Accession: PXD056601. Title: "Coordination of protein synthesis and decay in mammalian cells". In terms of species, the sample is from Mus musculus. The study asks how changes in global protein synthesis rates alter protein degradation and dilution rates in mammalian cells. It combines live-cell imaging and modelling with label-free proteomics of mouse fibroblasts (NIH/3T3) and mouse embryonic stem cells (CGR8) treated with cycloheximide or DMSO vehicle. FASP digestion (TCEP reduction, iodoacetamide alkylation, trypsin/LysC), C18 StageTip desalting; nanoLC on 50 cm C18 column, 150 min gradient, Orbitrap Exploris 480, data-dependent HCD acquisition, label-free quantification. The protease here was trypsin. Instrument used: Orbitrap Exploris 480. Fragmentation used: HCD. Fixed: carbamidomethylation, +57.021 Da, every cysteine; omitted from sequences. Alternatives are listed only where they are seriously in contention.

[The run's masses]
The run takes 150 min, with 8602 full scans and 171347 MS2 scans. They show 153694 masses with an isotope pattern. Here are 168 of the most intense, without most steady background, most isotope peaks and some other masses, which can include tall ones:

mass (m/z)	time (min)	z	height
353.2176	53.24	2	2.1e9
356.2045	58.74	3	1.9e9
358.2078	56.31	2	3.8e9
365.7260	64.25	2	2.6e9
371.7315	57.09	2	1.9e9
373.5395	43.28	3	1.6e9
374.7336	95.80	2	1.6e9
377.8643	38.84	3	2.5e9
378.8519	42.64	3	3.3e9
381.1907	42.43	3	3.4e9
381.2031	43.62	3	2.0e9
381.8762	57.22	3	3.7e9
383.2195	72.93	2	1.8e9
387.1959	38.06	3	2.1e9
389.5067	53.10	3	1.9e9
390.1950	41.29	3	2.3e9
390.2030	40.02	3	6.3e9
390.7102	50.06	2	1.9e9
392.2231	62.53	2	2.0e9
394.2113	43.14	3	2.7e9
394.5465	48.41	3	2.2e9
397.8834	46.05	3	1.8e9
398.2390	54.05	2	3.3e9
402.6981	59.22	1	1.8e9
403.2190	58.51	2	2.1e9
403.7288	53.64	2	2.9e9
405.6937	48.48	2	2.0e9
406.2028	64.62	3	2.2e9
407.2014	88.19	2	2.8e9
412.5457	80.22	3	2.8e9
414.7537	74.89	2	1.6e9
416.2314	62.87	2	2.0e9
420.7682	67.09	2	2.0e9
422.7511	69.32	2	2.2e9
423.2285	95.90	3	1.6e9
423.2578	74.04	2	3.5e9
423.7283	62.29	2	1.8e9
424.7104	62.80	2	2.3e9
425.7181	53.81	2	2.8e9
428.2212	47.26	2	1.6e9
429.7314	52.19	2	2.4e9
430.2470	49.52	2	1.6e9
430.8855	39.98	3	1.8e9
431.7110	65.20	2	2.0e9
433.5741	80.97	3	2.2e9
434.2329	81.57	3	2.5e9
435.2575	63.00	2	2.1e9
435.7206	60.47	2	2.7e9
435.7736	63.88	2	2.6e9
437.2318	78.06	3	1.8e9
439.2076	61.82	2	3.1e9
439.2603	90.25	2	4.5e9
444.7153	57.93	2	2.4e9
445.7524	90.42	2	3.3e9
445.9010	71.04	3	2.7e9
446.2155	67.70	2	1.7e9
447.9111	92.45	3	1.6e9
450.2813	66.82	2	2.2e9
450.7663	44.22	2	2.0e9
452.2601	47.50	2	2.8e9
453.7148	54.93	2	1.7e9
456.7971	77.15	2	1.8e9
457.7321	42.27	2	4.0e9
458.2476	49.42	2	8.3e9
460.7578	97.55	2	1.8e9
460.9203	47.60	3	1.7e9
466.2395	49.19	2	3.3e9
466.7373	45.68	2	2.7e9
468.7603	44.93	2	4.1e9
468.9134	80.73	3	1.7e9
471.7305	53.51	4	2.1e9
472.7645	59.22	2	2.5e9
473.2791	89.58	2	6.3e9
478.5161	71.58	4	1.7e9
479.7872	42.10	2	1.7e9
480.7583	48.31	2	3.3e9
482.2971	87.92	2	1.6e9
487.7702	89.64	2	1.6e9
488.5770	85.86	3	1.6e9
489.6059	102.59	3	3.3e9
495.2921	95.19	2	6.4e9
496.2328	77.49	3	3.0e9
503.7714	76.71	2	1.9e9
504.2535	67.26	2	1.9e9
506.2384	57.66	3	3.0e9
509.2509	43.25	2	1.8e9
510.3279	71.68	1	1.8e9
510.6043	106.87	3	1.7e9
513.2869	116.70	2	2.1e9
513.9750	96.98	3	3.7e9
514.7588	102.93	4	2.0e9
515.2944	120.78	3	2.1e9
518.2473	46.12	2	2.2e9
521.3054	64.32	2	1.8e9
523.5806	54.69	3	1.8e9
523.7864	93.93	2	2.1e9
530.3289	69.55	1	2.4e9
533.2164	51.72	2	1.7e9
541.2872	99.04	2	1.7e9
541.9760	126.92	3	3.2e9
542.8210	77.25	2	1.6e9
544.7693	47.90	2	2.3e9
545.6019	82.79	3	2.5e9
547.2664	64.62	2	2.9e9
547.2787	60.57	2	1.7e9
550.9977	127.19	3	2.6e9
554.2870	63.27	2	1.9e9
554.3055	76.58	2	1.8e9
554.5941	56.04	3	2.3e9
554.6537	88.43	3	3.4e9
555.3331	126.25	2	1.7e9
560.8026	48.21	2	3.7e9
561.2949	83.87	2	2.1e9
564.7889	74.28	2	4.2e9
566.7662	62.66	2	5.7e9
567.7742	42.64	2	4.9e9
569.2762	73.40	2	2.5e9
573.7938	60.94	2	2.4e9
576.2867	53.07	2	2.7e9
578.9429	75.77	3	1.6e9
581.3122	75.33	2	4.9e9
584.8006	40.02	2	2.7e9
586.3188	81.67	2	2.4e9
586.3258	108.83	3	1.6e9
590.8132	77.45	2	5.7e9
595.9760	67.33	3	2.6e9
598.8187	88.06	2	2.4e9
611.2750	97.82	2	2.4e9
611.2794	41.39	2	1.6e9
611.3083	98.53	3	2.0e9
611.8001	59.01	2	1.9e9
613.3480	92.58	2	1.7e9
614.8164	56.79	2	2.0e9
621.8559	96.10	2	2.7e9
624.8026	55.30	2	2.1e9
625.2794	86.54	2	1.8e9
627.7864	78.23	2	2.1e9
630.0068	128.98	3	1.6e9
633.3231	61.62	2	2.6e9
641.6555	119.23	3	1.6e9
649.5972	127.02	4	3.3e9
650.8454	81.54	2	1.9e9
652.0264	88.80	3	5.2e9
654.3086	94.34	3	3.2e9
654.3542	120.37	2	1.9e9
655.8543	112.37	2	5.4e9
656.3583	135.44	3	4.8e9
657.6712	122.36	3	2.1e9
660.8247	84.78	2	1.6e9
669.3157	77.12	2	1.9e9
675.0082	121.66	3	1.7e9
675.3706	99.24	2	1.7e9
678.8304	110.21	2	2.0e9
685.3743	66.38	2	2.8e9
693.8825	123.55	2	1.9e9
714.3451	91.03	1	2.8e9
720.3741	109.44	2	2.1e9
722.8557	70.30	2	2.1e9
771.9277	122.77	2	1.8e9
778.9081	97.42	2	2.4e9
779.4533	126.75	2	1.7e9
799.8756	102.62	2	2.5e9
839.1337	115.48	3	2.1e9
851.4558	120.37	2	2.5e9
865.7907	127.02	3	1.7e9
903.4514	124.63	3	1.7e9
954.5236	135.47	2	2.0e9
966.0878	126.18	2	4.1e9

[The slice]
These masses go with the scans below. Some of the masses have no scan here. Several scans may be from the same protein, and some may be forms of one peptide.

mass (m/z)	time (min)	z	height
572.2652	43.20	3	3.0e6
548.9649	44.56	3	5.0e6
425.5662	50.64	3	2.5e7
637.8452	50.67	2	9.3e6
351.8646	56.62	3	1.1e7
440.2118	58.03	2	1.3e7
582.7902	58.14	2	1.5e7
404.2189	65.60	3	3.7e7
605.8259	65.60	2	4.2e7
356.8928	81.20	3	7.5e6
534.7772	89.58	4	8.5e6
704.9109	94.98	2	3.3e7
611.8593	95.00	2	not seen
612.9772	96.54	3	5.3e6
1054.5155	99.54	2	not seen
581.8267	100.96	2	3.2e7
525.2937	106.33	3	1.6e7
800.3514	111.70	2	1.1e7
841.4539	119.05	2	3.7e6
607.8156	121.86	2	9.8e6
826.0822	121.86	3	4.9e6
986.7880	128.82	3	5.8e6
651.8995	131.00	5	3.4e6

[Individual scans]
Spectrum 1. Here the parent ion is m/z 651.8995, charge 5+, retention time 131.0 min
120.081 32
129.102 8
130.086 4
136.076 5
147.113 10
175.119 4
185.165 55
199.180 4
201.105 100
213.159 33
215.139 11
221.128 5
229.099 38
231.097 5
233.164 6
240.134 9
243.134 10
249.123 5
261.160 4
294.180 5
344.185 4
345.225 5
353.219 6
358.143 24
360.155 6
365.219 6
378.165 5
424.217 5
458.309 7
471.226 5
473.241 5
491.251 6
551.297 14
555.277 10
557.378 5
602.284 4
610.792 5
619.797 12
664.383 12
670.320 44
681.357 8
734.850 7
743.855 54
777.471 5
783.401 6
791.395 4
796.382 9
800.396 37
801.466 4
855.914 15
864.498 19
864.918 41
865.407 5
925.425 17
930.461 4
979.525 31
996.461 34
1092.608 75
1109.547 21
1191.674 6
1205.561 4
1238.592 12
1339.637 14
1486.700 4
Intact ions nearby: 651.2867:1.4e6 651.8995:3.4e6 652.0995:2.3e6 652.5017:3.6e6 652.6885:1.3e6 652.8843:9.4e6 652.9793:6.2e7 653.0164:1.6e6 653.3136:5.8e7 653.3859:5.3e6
Peptide: DKEEEHQSGFFSALTNMVGSMFIADAHEK, probability 60% or something else, probability 40%
From: Armadillo-like helical domain-containing protein 3 (Armh3, Q6PD19), if the peptide is right
Interpreted peaks:
120.081 → imm. F
129.102 → y1-H2O
130.086 → y1-NH3
147.113 → y1
670.320 → y6
783.401 → y7
930.461 → y8
1205.561 → y11
Apparently also in the isolation window: LVLDSIIWAFK (2+, m/z 652.88): b2 213.159, y2 294.180, y3 365.219, y4 551.297, y5 664.383, y6 777.471, y7 864.498, y8 979.525, y9 1092.608, y10 1191.674

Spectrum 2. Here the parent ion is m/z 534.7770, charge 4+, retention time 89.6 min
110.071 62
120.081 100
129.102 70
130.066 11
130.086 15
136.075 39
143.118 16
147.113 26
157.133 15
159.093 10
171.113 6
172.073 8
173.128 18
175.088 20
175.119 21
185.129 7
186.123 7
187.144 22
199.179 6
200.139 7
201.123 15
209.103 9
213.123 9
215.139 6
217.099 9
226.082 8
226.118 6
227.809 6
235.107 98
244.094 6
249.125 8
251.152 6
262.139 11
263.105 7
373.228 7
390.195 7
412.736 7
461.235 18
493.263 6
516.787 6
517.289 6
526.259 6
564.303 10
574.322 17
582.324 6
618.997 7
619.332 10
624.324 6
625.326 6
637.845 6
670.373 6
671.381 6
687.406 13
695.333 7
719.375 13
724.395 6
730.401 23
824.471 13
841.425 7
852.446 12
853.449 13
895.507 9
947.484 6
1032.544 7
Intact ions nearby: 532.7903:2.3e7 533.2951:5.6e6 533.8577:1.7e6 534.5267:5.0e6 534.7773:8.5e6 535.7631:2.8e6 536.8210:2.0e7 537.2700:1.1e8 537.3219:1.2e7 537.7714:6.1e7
Peptide: DFEDGIGKELHAHLLAQDK, probability 50% or DFENGIGKELHAHLLAQDK with an M+1 precursor, probability 40%
Different peptides fit this precursor.
From: Carnitine O-palmitoyltransferase 2, mitochondrial (Cpt2, P52825) (or a close relative), if the peptide is right
Interpreted peaks for the first candidate:
110.071 → imm. H
120.081 → imm. F
129.102 → y1-H2O
130.086 → y1-NH3
143.118 → int GI-CO
147.113 → y1
157.133 → int LA-CO
171.113 → int GI
185.129 → int LA
186.123 → int GK
209.103 → int HA
235.107 → a2
244.094 → int QD
251.152 → int LH
262.139 → y2
263.105 → b2
390.195 → y3
412.736 → y7^2
461.235 → y4
516.787 → y9^2
517.289 → y9^2 13C
574.322 → y5
582.324 → y16^3
625.326 → y17^3
637.845 → y11^2
670.373 → y6-NH3
687.406 → y6
730.401 → y13^2
824.471 → y7
895.507 → y8
1032.544 → y9

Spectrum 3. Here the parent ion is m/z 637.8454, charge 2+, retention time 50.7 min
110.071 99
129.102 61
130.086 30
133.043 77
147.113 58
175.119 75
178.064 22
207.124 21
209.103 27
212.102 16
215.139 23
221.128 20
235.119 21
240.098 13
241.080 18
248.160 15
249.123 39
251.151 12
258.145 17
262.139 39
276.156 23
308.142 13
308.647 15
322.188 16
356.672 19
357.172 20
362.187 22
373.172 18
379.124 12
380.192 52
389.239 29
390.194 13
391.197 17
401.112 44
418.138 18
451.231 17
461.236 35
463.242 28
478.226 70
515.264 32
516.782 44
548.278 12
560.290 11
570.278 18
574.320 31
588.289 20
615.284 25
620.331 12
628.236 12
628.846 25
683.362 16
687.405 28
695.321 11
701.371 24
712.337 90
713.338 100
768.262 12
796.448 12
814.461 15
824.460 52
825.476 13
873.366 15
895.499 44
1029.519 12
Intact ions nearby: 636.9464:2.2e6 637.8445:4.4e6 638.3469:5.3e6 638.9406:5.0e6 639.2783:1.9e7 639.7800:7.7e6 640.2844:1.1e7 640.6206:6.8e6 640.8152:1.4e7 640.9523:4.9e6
Peptide: ELHAHLLAQDK, probability 99%
From: Carnitine O-palmitoyltransferase 2, mitochondrial (Cpt2, P52825)
Interpreted peaks:
110.071 → imm. H
129.102 → y1-H2O
130.086 → y1-NH3
147.113 → y1
215.139 → a2
262.139 → y2
322.188 → int LHA
362.187 → b3-H2O
373.172 → y3-NH3
380.192 → b3
390.194 → y3
451.231 → b4
461.236 → y4
516.782 → y9^2
560.290 → a5
570.278 → b5-H2O
574.320 → y5
588.289 → b5
628.846 → precursor-H2O^2
683.362 → b6-H2O
687.405 → y6
701.371 → b6
796.448 → b7-H2O
814.461 → b7
824.460 → y7
895.499 → y8

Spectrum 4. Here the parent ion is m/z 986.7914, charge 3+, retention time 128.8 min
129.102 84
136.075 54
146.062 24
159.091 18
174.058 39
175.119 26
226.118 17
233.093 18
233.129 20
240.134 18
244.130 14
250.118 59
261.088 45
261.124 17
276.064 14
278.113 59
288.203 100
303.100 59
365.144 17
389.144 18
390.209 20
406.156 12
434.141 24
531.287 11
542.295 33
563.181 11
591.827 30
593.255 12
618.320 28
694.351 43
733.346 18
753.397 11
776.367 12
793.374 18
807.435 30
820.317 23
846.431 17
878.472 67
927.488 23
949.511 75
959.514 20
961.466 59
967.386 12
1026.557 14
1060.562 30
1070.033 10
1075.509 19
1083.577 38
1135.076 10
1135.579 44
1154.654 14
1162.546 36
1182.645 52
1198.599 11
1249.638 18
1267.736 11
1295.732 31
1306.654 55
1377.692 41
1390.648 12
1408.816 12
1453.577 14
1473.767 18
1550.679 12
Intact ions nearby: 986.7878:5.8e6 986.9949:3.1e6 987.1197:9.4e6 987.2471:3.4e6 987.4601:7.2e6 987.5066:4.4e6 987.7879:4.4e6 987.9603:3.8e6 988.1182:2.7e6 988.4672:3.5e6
Peptide: (+42.01)-MEMEKEFEEIDKAGNWAAIYQDIR, probability 99%
From: Tyrosine-protein phosphatase non-receptor type 1 (Ptpn1, P35821)
Interpreted peaks:
136.075 → imm. Y
146.062 → a1
159.091 → imm. W
174.058 → b1
175.119 → y1
233.093 → int EM-CO
244.130 → int DK
261.088 → int EM
288.203 → y2
303.100 → b2
434.141 → b3
531.287 → y4
563.181 → b4
694.351 → y5
753.397 → y13^2
807.435 → y6
820.317 → b6
878.472 → y7
949.511 → y8
967.386 → b7
1070.033 → y18^2
1135.579 → y9
1198.599 → y20^2
1249.638 → y10
1306.654 → y11
1377.692 → y12
1453.577 → b11
Apparently also in the isolation window: LGRPSLSSEVGVIICDISNPASLDEMAK (3+, m/z 986.84): y5 593.255, y7 793.374, b9 927.488, y9 961.466, b10 1026.557, y10 1075.509, b11 1083.577, y11 1162.546, b12 1182.645, b13 1295.732, y13 1390.648, b14 1408.816, y14 1550.679

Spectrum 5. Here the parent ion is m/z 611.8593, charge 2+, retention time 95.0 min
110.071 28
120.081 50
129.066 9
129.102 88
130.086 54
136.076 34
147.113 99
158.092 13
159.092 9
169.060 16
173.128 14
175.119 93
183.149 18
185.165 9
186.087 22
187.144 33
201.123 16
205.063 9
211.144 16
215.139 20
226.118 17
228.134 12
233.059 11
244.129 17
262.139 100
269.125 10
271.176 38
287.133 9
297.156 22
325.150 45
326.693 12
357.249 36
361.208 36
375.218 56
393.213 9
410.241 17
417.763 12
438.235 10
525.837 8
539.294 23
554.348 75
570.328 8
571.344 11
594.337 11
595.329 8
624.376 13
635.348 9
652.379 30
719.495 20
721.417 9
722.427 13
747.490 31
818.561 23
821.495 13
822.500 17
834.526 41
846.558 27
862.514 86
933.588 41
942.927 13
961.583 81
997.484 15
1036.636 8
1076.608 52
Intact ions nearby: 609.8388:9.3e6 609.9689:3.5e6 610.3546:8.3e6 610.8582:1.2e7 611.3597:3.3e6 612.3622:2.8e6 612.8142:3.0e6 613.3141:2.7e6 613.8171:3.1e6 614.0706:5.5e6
Peptide: DGPIRLPIVDK, probability 99%
From: Eukaryotic peptide chain release factor GTP-binding subunit ERF3A (Gspt1, Q8R050) (or a close relative)
Interpreted peaks:
129.102 → y1-H2O
130.086 → y1-NH3
147.113 → y1
183.149 → int PI-CO
211.144 → int PI
244.129 → y2-H2O
262.139 → y2
326.693 → b6^2
361.208 → y3
375.218 → b7^2
525.837 → y9^2
539.294 → b5
554.348 → y10^2
571.344 → y5
635.348 → b6-NH3
652.379 → b6
862.514 → b8
933.588 → a9
961.583 → b9
1076.608 → b10

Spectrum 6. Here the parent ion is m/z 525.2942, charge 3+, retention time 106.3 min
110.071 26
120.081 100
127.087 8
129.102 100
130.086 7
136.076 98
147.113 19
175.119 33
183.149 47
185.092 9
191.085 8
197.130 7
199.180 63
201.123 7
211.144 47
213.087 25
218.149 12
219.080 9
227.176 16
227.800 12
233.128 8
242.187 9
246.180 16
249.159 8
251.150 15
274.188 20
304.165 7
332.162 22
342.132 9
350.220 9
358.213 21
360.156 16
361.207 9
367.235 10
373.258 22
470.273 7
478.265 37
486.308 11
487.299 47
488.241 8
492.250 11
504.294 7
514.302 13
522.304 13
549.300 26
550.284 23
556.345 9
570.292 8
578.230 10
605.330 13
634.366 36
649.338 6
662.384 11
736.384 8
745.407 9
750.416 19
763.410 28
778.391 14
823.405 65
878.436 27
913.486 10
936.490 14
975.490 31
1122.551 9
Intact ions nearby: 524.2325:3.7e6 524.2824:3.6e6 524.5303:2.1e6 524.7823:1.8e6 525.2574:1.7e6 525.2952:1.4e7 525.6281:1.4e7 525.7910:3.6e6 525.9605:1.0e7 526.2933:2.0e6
Peptide: LKPLFPDEFNVVR, probability 99%
From: Tumor necrosis factor alpha-induced protein 2 (Tnfaip2, Q61333)
Interpreted peaks:
120.081 → imm. F
175.119 → y1
218.149 → b4-NH3^2
242.187 → b2
274.188 → y2
342.132 → int PDE
358.213 → int PLF
360.156 → int FPD
373.258 → y3
470.273 → y4-NH3
486.308 → int KPLF
487.299 → y4
570.292 → int PLFPD
634.366 → y5
745.407 → y6-H2O
763.410 → y6
878.436 → y7
975.490 → y8
1122.551 → y9

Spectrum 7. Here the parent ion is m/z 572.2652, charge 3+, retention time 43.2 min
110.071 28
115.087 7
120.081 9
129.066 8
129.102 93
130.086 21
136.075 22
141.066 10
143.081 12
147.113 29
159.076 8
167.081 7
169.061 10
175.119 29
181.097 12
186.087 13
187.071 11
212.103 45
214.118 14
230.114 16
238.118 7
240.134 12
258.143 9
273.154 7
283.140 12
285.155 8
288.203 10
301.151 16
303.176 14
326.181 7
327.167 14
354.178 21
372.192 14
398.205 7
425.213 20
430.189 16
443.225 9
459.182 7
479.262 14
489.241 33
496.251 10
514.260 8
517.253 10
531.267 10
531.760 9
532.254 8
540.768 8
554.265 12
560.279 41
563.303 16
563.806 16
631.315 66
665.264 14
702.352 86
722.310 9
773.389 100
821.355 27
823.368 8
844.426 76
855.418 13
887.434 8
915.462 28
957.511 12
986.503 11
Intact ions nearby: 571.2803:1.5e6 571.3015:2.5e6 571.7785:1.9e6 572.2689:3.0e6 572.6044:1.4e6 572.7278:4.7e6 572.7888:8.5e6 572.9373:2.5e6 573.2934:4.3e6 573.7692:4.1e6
Peptide: KTEEEDKSQSFMQK, probability 60% or something else, probability 40%
From: Hsp90 co-chaperone Cdc37-like 1 (Cdc37l1, Q9CZP7), if the peptide is right
Interpreted peaks:
120.081 → imm. F
129.102 → y1-H2O
130.086 → y1-NH3
147.113 → y1
258.143 → y2-NH3
540.768 → y9-H2O^2
855.418 → y7

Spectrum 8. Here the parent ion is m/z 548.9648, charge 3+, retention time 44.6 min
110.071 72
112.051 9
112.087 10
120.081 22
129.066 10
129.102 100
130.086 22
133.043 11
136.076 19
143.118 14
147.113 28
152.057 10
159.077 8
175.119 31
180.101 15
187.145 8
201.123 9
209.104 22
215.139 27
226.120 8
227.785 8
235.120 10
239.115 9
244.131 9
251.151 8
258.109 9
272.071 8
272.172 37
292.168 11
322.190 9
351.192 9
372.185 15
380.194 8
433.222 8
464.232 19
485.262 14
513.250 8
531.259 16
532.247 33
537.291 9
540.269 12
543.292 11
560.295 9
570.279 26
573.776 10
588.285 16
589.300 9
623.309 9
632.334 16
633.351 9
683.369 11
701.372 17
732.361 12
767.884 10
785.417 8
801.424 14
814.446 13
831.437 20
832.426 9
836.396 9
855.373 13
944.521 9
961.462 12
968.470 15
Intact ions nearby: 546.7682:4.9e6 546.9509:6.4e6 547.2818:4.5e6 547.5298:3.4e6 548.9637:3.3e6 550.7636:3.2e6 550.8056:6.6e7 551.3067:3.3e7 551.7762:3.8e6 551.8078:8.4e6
Against scan 3, this peptide measures about 370.20 Da heavier. The peaks in common include that scan's b3, b5, b6, b7 and y1. Shifted by that mass: scan 3's y2 to 632.334 (y5 here), y4 to 831.437 (y7 here), y5 to 944.521 (y8 here).
Peptide: ELHAHLLAQDKQNK, probability 99%
From: Carnitine O-palmitoyltransferase 2, mitochondrial (Cpt2, P52825)
Interpreted peaks:
110.071 → imm. H
129.102 → y1-H2O
130.086 → y1-NH3
147.113 → y1
215.139 → a2
226.120 → b4^2
244.131 → y2-NH3
322.190 → int LHA
351.192 → b6^2
372.185 → y3-NH3
380.194 → b3
433.222 → b4-H2O
543.292 → precursor-NH3^3
560.295 → a5
570.279 → b5-H2O
588.285 → b5
632.334 → y5
633.351 → y11^2
683.369 → b6-H2O
701.372 → b6
814.446 → b7
831.437 → y7
944.521 → y8

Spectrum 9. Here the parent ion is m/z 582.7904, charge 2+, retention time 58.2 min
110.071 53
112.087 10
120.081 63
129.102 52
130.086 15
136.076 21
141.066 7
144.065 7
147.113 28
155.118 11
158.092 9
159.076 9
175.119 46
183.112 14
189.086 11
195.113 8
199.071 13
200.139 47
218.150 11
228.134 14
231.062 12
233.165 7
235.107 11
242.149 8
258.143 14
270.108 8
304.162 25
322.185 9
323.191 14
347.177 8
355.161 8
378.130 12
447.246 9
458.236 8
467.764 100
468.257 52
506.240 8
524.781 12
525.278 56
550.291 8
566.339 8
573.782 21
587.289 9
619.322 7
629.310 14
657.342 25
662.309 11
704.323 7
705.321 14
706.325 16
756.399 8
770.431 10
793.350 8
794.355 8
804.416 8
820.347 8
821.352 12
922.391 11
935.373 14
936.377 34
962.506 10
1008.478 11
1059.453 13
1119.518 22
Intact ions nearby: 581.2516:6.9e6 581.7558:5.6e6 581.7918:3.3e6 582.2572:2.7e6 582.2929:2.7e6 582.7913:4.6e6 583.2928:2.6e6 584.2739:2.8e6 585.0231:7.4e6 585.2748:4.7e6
Peptide: KERGADFGER, probability 70% or something else, probability 30%
From: Homeobox protein Hox-C11 (Hoxc11, P31313), if the peptide is right
Interpreted peaks:
112.087 → imm. R-NH3
120.081 → imm. F
158.092 → y1-NH3
175.119 → y1
258.143 → b2
304.162 → y2
525.278 → b5-NH3
573.782 → precursor-H2O^2
657.342 → b6
804.416 → b7

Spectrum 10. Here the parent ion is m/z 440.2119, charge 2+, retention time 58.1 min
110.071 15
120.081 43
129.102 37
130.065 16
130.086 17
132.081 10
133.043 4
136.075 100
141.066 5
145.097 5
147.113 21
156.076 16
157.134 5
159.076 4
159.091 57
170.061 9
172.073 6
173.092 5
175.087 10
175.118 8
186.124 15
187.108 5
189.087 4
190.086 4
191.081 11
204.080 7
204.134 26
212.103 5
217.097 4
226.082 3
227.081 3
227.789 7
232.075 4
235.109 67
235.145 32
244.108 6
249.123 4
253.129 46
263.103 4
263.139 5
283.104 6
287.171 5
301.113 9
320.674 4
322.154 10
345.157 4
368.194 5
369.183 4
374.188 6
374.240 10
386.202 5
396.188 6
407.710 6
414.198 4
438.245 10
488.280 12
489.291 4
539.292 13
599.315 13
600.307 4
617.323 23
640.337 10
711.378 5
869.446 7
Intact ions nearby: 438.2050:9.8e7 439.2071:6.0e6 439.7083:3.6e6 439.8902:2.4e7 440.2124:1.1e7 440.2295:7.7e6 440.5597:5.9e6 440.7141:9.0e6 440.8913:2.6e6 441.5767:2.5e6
Peptide: DFENGIGK, probability 99%
From: Carnitine O-palmitoyltransferase 2, mitochondrial (Cpt2, P52825)
Interpreted peaks:
120.081 → imm. F
129.102 → y1-H2O
130.086 → y1-NH3
147.113 → y1
186.124 → y2-H2O
187.108 → y2-NH3
204.134 → y2
235.109 → a2
263.103 → b2
283.104 → int ENG-H2O
301.113 → int ENG
374.188 → y7-NH3^2
374.240 → y4
414.198 → int ENGI
488.280 → y5
599.315 → y6-H2O
617.323 → y6

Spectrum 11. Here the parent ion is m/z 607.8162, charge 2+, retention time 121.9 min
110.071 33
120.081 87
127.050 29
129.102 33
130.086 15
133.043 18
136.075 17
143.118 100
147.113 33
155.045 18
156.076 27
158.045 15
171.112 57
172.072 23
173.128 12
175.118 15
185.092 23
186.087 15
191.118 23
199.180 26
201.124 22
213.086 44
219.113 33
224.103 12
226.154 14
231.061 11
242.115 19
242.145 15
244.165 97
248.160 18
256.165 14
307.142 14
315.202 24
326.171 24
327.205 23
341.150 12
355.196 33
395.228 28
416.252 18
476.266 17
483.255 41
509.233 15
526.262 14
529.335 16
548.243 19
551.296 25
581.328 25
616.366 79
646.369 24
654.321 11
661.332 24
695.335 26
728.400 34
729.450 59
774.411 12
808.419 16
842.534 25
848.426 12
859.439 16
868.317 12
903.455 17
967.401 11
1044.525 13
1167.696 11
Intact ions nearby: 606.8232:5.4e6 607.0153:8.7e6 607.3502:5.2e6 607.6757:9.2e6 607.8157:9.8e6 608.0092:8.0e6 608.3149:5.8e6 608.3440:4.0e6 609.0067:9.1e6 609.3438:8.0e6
Peptide: GLANMFSVFTK, probability 99%
From: Tumor necrosis factor alpha-induced protein 2 (Tnfaip2, Q61333)
Interpreted peaks:
120.081 → imm. F
129.102 → y1-H2O
130.086 → y1-NH3
143.118 → a2
147.113 → y1
171.112 → b2
248.160 → y2
395.228 → y3
581.328 → y5
728.400 → y6
859.439 → y7
1044.525 → y9
Apparently also in the isolation window: GNPSGIQPDLLISLTAPK (3+, m/z 607.68): b2 172.072, y2 244.165, y3 315.202, y4 416.252, b6 526.262, y5 529.335, y6 616.366, b7 654.321, y7 729.450, y8 842.534, y11 1167.696

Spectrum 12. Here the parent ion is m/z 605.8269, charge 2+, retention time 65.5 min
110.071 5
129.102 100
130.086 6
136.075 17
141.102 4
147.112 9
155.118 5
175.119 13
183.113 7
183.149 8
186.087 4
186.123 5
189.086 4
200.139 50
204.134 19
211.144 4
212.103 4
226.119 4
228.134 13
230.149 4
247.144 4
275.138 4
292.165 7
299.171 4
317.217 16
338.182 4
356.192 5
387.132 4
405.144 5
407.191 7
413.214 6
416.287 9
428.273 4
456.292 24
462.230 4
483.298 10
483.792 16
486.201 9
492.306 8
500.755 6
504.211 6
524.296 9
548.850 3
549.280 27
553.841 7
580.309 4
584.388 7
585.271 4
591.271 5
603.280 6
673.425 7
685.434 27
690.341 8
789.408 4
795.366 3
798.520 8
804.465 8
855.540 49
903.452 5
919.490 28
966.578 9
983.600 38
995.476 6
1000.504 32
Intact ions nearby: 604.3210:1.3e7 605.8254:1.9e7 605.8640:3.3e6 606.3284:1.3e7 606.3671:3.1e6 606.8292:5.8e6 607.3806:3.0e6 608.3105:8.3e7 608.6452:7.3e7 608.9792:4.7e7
Peptide: YKDMGTVVLGK, probability 99%
From: Eukaryotic peptide chain release factor GTP-binding subunit ERF3A (Gspt1, Q8R050) (or a close relative)
Interpreted peaks:
129.102 → y1-H2O
130.086 → y1-NH3
136.075 → imm. Y
147.112 → y1
186.123 → y2-H2O
204.134 → y2
275.138 → b2-NH3
292.165 → b2
317.217 → y3
407.191 → b3
416.287 → y4
524.296 → y10^2
673.425 → y7
795.366 → b7
804.465 → y8
919.490 → y9
Apparently also in the isolation window: LPPNVVEESAR (2+, m/z 605.82): y1 175.119, b2 211.144, y4 462.230, y5 591.271, y6 690.341, y7 789.408, y8 903.452, y9 1000.504

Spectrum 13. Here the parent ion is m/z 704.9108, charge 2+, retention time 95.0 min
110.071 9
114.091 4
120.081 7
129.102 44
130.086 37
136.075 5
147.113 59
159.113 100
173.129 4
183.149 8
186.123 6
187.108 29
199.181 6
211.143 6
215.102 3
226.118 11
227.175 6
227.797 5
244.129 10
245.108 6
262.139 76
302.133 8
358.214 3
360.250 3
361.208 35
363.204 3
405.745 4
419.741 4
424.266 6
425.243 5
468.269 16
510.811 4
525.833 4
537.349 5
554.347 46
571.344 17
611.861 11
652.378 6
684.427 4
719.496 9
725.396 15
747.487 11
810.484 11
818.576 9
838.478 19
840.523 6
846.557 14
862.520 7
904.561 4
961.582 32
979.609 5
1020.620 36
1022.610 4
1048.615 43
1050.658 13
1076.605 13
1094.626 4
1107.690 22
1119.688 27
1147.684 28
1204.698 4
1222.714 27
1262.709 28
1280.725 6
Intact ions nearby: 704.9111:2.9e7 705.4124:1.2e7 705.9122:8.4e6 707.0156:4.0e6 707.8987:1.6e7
Relative to scan 5, the neutral mass is about 186.10 Da heavier. The peaks in common include scan 5's y1, y2, y3, y5, y9^2 and y10^2. Shifted by that mass, divided by the ion's charge: scan 5's b5 to 725.396 (b7 here), b6 to 838.478 (b8 here), b6^2 to 419.741 (b8^2 here), b7^2 to 468.269 (b9^2 here), b8 to 1048.615 (b10 here).
Peptide: SVDGPIRLPIVDK, probability 99%
From: Eukaryotic peptide chain release factor GTP-binding subunit ERF3A (Gspt1, Q8R050)
Interpreted peaks:
129.102 → y1-H2O
130.086 → y1-NH3
147.113 → y1
159.113 → a2
183.149 → int PI-CO
187.108 → b2
211.143 → int PI
215.102 → int VD
244.129 → y2-H2O
262.139 → y2
302.133 → b3
361.208 → y3
363.204 → b7^2
419.741 → b8^2
424.266 → int GPIR
468.269 → b9^2
525.833 → y9^2
554.347 → y10^2
571.344 → y5
611.861 → y11^2
684.427 → y6
725.396 → b7
810.484 → a8
838.478 → b8
840.523 → y7
1020.620 → a10
1048.615 → b10
1050.658 → y9
1107.690 → y10
1119.688 → a11
1147.684 → b11
1204.698 → y11-H2O
1222.714 → y11
1262.709 → b12

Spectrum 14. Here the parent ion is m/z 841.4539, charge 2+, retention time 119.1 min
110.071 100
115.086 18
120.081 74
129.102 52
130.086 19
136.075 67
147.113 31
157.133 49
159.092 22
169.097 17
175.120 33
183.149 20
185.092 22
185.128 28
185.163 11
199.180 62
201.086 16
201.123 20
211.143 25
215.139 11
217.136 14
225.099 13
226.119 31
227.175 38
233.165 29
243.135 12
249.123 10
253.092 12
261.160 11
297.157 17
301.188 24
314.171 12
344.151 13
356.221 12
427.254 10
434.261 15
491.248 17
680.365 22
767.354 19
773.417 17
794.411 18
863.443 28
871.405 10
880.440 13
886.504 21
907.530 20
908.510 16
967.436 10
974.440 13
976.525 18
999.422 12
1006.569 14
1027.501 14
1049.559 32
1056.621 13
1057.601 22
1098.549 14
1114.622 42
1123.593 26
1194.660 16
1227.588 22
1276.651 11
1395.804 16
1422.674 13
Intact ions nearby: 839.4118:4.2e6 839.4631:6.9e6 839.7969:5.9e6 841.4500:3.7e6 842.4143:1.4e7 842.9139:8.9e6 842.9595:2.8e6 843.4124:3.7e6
Peptide: LLEAMFLSNEVTSVK with an M+1 precursor, probability 99%
From: Tumor necrosis factor alpha-induced protein 2 (Tnfaip2, Q61333)
Interpreted peaks:
120.081 → imm. F
129.102 → y1-H2O
130.086 → y1-NH3
147.113 → y1
199.180 → a2
227.175 → b2
314.171 → int LEA
356.221 → b3
427.254 → b4
434.261 → y4
863.443 → y8
976.525 → y9
1123.593 → y10

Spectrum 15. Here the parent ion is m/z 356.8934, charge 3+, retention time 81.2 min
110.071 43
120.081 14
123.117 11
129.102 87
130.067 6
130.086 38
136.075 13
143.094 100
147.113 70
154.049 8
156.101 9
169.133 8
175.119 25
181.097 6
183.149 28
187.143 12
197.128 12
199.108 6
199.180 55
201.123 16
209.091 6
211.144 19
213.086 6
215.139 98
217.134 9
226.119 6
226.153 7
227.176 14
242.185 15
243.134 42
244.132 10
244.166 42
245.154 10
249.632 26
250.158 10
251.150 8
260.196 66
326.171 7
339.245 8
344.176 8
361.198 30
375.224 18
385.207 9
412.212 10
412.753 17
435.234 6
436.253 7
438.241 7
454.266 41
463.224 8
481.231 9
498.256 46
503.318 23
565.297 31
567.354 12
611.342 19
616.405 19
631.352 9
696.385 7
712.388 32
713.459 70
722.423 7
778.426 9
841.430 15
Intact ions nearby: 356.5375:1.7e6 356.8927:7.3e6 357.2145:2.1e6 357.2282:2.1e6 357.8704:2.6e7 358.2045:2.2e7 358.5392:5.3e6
Peptide: LLEPLKDLK, probability 99%
From: Tumor necrosis factor alpha-induced protein 2 (Tnfaip2, Q61333)
Interpreted peaks:
129.102 → y1-H2O
130.086 → y1-NH3
147.113 → y1
199.180 → a2
227.176 → b2
242.185 → y2-H2O
260.196 → y2
375.224 → y3
454.266 → int PLKD
503.318 → y4
567.354 → int PLKDL
616.405 → y5
713.459 → y6
Apparently also in the isolation window: LLETIHWR (3+, m/z 356.54): y1 175.119, y2 361.198, y3 498.256, y4 611.342, y5 712.388, y6 841.430

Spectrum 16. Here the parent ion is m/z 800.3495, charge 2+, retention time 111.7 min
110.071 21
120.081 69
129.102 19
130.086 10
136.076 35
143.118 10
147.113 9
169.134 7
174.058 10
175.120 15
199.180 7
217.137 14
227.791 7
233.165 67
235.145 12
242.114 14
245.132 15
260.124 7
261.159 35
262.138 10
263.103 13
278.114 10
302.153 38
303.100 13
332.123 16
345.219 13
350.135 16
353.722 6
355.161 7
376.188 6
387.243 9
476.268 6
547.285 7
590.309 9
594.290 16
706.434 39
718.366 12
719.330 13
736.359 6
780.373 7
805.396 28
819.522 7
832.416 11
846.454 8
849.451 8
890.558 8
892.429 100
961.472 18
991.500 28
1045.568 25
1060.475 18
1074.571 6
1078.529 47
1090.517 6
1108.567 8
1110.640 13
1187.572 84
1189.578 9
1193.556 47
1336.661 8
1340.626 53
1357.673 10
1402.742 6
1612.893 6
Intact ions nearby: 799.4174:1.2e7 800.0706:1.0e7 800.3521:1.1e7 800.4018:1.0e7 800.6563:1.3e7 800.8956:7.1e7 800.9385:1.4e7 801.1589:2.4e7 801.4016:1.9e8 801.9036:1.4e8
Peptide: (+42.01)-MEMEKEFEEIDK, probability 90%
From: Tyrosine-protein phosphatase non-receptor type 1 (Ptpn1, P35821)
Interpreted peaks:
120.081 → imm. F
129.102 → y1-H2O
130.086 → y1-NH3
147.113 → y1
174.058 → b1
262.138 → y2
303.100 → b2
780.373 → y6
Apparently also in the isolation window: TTGIVM(+15.99)DSGDGVTHTVPIYEGYALPHAILR (4+, m/z 800.66): y1 175.120, b3 260.124, y6 706.434, y7 819.522, y8 890.558, y10 1110.640, y12 1402.742

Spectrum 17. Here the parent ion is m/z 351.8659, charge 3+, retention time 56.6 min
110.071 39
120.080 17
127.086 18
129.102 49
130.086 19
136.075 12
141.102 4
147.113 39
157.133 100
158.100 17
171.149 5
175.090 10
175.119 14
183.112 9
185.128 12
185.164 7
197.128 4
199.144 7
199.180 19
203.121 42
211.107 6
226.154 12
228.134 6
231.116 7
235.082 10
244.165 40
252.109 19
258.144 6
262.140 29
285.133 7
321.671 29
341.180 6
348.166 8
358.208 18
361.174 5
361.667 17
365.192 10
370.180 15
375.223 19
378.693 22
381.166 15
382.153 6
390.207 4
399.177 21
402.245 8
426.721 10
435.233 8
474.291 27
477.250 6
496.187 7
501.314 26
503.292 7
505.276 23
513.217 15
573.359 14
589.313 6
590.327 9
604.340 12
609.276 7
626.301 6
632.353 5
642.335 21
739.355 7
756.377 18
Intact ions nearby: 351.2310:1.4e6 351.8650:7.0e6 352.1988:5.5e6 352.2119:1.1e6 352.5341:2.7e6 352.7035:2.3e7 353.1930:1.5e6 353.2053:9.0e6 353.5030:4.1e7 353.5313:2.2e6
Peptide: AIINHFNPK, probability 99%
From: Armadillo-like helical domain-containing protein 3 (Armh3, Q6PD19)
Interpreted peaks:
110.071 → imm. H
120.080 → imm. F
129.102 → y1-H2O
130.086 → y1-NH3
147.113 → y1
157.133 → a2
185.128 → b2
226.154 → y2-H2O
228.134 → int IN
244.165 → y2
252.109 → int NH
285.133 → int HF
321.671 → y5^2
341.180 → y3-NH3
358.208 → y3
365.192 → int INH
370.180 → y6-NH3^2
378.693 → y6^2
399.177 → int NHF
426.721 → y7-NH3^2
435.233 → y7^2
505.276 → y4
513.217 → int NHFN
642.335 → y5
739.355 → y6-NH3
756.377 → y6

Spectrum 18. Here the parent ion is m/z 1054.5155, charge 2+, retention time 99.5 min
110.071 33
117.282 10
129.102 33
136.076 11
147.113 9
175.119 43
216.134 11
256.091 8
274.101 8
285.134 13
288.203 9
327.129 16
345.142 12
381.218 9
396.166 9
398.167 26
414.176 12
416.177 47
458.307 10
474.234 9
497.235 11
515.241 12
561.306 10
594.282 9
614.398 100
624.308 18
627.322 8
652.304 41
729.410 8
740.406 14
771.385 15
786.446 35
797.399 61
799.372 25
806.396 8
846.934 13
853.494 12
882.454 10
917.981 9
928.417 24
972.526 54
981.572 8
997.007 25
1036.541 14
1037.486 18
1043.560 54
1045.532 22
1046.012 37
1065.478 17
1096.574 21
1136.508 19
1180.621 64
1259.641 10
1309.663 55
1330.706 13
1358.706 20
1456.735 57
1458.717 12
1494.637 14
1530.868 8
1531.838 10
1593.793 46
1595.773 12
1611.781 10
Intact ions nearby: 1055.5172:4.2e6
Peptide: DGTAAVHFEHAWGDGVAVLR, probability 99%
From: Carnitine O-palmitoyltransferase 2, mitochondrial (Cpt2, P52825)
Interpreted peaks:
110.071 → imm. H
175.119 → y1
256.091 → b3-H2O
274.101 → b3
285.134 → int HF
288.203 → y2
327.129 → b4-H2O
345.142 → b4
396.166 → int HFE-H2O
398.167 → b5-H2O
414.176 → int HFE
416.177 → b5
458.307 → y4
497.235 → b6-H2O
515.241 → b6
614.398 → y6
624.308 → a7
652.304 → b7
786.446 → y8
797.399 → y14^2
799.372 → b8
846.934 → y15^2
882.454 → y16^2
928.417 → b9
972.526 → y9
997.007 → y19^2
1037.486 → a10
1043.560 → y10
1046.012 → precursor-NH3^2
1065.478 → b10
1136.508 → b11
1180.621 → y11
1309.663 → y12
1456.735 → y13
1494.637 → b14
1593.793 → y14

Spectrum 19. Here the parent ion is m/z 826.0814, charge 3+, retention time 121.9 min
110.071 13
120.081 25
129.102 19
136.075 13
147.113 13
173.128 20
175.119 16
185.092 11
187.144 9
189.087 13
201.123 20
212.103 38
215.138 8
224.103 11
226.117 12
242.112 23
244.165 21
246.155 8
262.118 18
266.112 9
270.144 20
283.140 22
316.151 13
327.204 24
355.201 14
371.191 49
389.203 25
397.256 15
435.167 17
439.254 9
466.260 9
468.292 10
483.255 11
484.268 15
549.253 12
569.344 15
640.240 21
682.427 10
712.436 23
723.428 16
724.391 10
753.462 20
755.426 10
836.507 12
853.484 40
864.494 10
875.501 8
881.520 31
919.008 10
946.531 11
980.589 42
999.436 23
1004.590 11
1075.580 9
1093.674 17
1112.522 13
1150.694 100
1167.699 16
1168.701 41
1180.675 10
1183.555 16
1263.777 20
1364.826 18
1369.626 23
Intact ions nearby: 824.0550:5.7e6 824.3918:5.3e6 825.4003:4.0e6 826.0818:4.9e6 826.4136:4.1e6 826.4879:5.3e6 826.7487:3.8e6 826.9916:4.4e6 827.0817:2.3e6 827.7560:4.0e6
Peptide: (-17.03)-QDMPNAMPVSELTDKLGLQHLR, probability 90%
From: ADP-ribosylation factor 5 (Arf5, P84084)
Interpreted peaks:
110.071 → imm. H
175.119 → y1
640.240 → b6
723.428 → y6
755.426 → y13^2
836.507 → y7
853.484 → y15^2
919.008 → y16^2
1180.675 → y10
Apparently also in the isolation window: STVTIGLVQALTAHLK (2+, m/z 826.49): y1 147.113, b2 189.087, b4 389.203, y3 397.256, y4 468.292, y5 569.344, y6 682.427, y7 753.462, y8 881.520, y9 980.589, y10 1093.674, y11 1150.694, y12 1263.777, y13 1364.826

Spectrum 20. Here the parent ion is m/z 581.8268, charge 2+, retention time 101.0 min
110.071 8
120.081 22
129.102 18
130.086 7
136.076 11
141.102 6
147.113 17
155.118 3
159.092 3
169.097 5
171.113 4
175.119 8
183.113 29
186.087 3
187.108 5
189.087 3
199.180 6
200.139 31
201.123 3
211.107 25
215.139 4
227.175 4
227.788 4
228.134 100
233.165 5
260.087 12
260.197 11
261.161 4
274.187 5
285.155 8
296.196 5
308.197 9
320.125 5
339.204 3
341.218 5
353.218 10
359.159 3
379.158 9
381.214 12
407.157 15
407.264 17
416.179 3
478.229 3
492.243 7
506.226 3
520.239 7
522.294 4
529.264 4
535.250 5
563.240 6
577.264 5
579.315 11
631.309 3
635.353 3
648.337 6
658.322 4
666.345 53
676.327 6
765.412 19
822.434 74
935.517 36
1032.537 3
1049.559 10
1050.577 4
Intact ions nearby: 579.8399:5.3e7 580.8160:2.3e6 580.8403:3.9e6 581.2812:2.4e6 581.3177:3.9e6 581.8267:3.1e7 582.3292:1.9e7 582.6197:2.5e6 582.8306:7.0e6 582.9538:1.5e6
Peptide: LNLGVSGDFIK, probability 99%
From: Protein YIPF4 (Yipf4, Q8C407)
Interpreted peaks:
120.081 → imm. F
129.102 → y1-H2O
130.086 → y1-NH3
147.113 → y1
169.097 → int VS-H2O
171.113 → int LG
187.108 → int VS
200.139 → a2
211.107 → b2-NH3
228.134 → b2
233.165 → int FI-CO
260.087 → int SGD
260.197 → y2
261.161 → int FI
285.155 → int NLG
320.125 → int GDF
341.218 → b3
381.214 → b4-NH3
407.157 → int SGDF
407.264 → y3
522.294 → y4
579.315 → y5
648.337 → y6-H2O
666.345 → y6
765.412 → y7
822.434 → y8
935.517 → y9
1032.537 → y10-NH3
1049.559 → y10

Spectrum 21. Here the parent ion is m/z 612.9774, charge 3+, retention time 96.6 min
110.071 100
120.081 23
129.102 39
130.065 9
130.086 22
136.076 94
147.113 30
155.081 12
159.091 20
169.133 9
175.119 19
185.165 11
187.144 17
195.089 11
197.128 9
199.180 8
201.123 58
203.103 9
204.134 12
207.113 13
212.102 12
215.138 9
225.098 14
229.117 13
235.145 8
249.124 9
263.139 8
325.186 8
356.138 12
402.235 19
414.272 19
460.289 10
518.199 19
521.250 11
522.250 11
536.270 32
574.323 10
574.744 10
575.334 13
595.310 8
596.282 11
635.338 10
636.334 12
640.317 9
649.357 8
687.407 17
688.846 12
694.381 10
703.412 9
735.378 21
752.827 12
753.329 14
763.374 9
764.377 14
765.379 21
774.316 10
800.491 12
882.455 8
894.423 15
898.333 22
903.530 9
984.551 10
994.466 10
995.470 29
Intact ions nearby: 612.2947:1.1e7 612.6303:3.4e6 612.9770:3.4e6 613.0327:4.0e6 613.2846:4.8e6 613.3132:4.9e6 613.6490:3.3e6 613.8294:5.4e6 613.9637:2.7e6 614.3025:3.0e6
Peptide: SHMPGTYLTTVIPYEK, probability 90%
From: Fasciculation and elongation protein zeta-2 (Fez2, Q6TYB5)
Interpreted peaks:
110.071 → imm. H
129.102 → y1-H2O
130.065 → y2-NH3^2
130.086 → y1-NH3
136.076 → imm. Y
147.113 → y1
225.098 → b2
356.138 → b3
536.270 → y4
649.357 → y5
774.316 → b7

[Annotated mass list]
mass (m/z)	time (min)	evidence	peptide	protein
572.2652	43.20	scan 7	KTEEEDKSQSFMQK (uncertain)	Cdc37l1, if the peptide is right
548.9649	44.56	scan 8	ELHAHLLAQDKQNK	Cpt2
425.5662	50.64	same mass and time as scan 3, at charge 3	ELHAHLLAQDK	Cpt2
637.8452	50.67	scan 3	ELHAHLLAQDK	Cpt2
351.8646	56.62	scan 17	AIINHFNPK	Armh3
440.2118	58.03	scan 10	DFENGIGK	Cpt2
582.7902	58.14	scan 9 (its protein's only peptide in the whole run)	KERGADFGER (uncertain)	Hoxc11, if the peptide is right (rests on one peptide)
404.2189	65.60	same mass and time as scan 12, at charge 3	YKDMGTVVLGK	Gspt1 (or a close relative)
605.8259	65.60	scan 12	YKDMGTVVLGK	Gspt1 (or a close relative)
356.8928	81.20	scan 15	LLEPLKDLK	Tnfaip2
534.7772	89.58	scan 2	DFEDGIGKELHAHLLAQDK (only a guess)	Cpt2 (or a close relative), if the peptide is right
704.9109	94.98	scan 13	SVDGPIRLPIVDK	Gspt1
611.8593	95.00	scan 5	DGPIRLPIVDK	Gspt1 (or a close relative)
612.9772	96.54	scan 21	SHMPGTYLTTVIPYEK	Fez2
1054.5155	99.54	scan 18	DGTAAVHFEHAWGDGVAVLR	Cpt2
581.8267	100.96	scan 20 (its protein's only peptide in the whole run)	LNLGVSGDFIK	Yipf4 (rests on one peptide)
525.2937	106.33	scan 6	LKPLFPDEFNVVR	Tnfaip2
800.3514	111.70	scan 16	(+42.01)-MEMEKEFEEIDK	Ptpn1
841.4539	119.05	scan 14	LLEAMFLSNEVTSVK with an M+1 precursor	Tnfaip2
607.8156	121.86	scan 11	GLANMFSVFTK	Tnfaip2
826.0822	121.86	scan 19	(-17.03)-QDMPNAMPVSELTDKLGLQHLR	Arf5
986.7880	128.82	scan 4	(+42.01)-MEMEKEFEEIDKAGNWAAIYQDIR	Ptpn1
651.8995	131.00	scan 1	DKEEEHQSGFFSALTNMVGSMFIADAHEK (uncertain)	Armh3, if the peptide is right

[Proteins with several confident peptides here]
- Scans 3, 8, 10 and 18: 4 peptides of Carnitine O-palmitoyltransferase 2, mitochondrial (Cpt2, P52825). These scans cover residues 86-107 and 363-382 of its 658 residues. Scan 2 may belong here too.
- Scans 4 and 16: 2 peptides of Tyrosine-protein phosphatase non-receptor type 1 (Ptpn1, P35821). These scans cover residues 1-24 of its 432 residues.
- Scans 5, 12 and 13: 3 peptides of Eukaryotic peptide chain release factor GTP-binding subunit ERF3A (Gspt1, Q8R050). These scans cover residues 434-457 of its 636 residues. 2 of the peptides could also come from a close relative.
- Scans 6, 11, 14 and 15: 4 peptides of Tumor necrosis factor alpha-induced protein 2 (Tnfaip2, Q61333). These scans cover residues 73-83, 272-284, 352-366 and 487-495 of its 691 residues.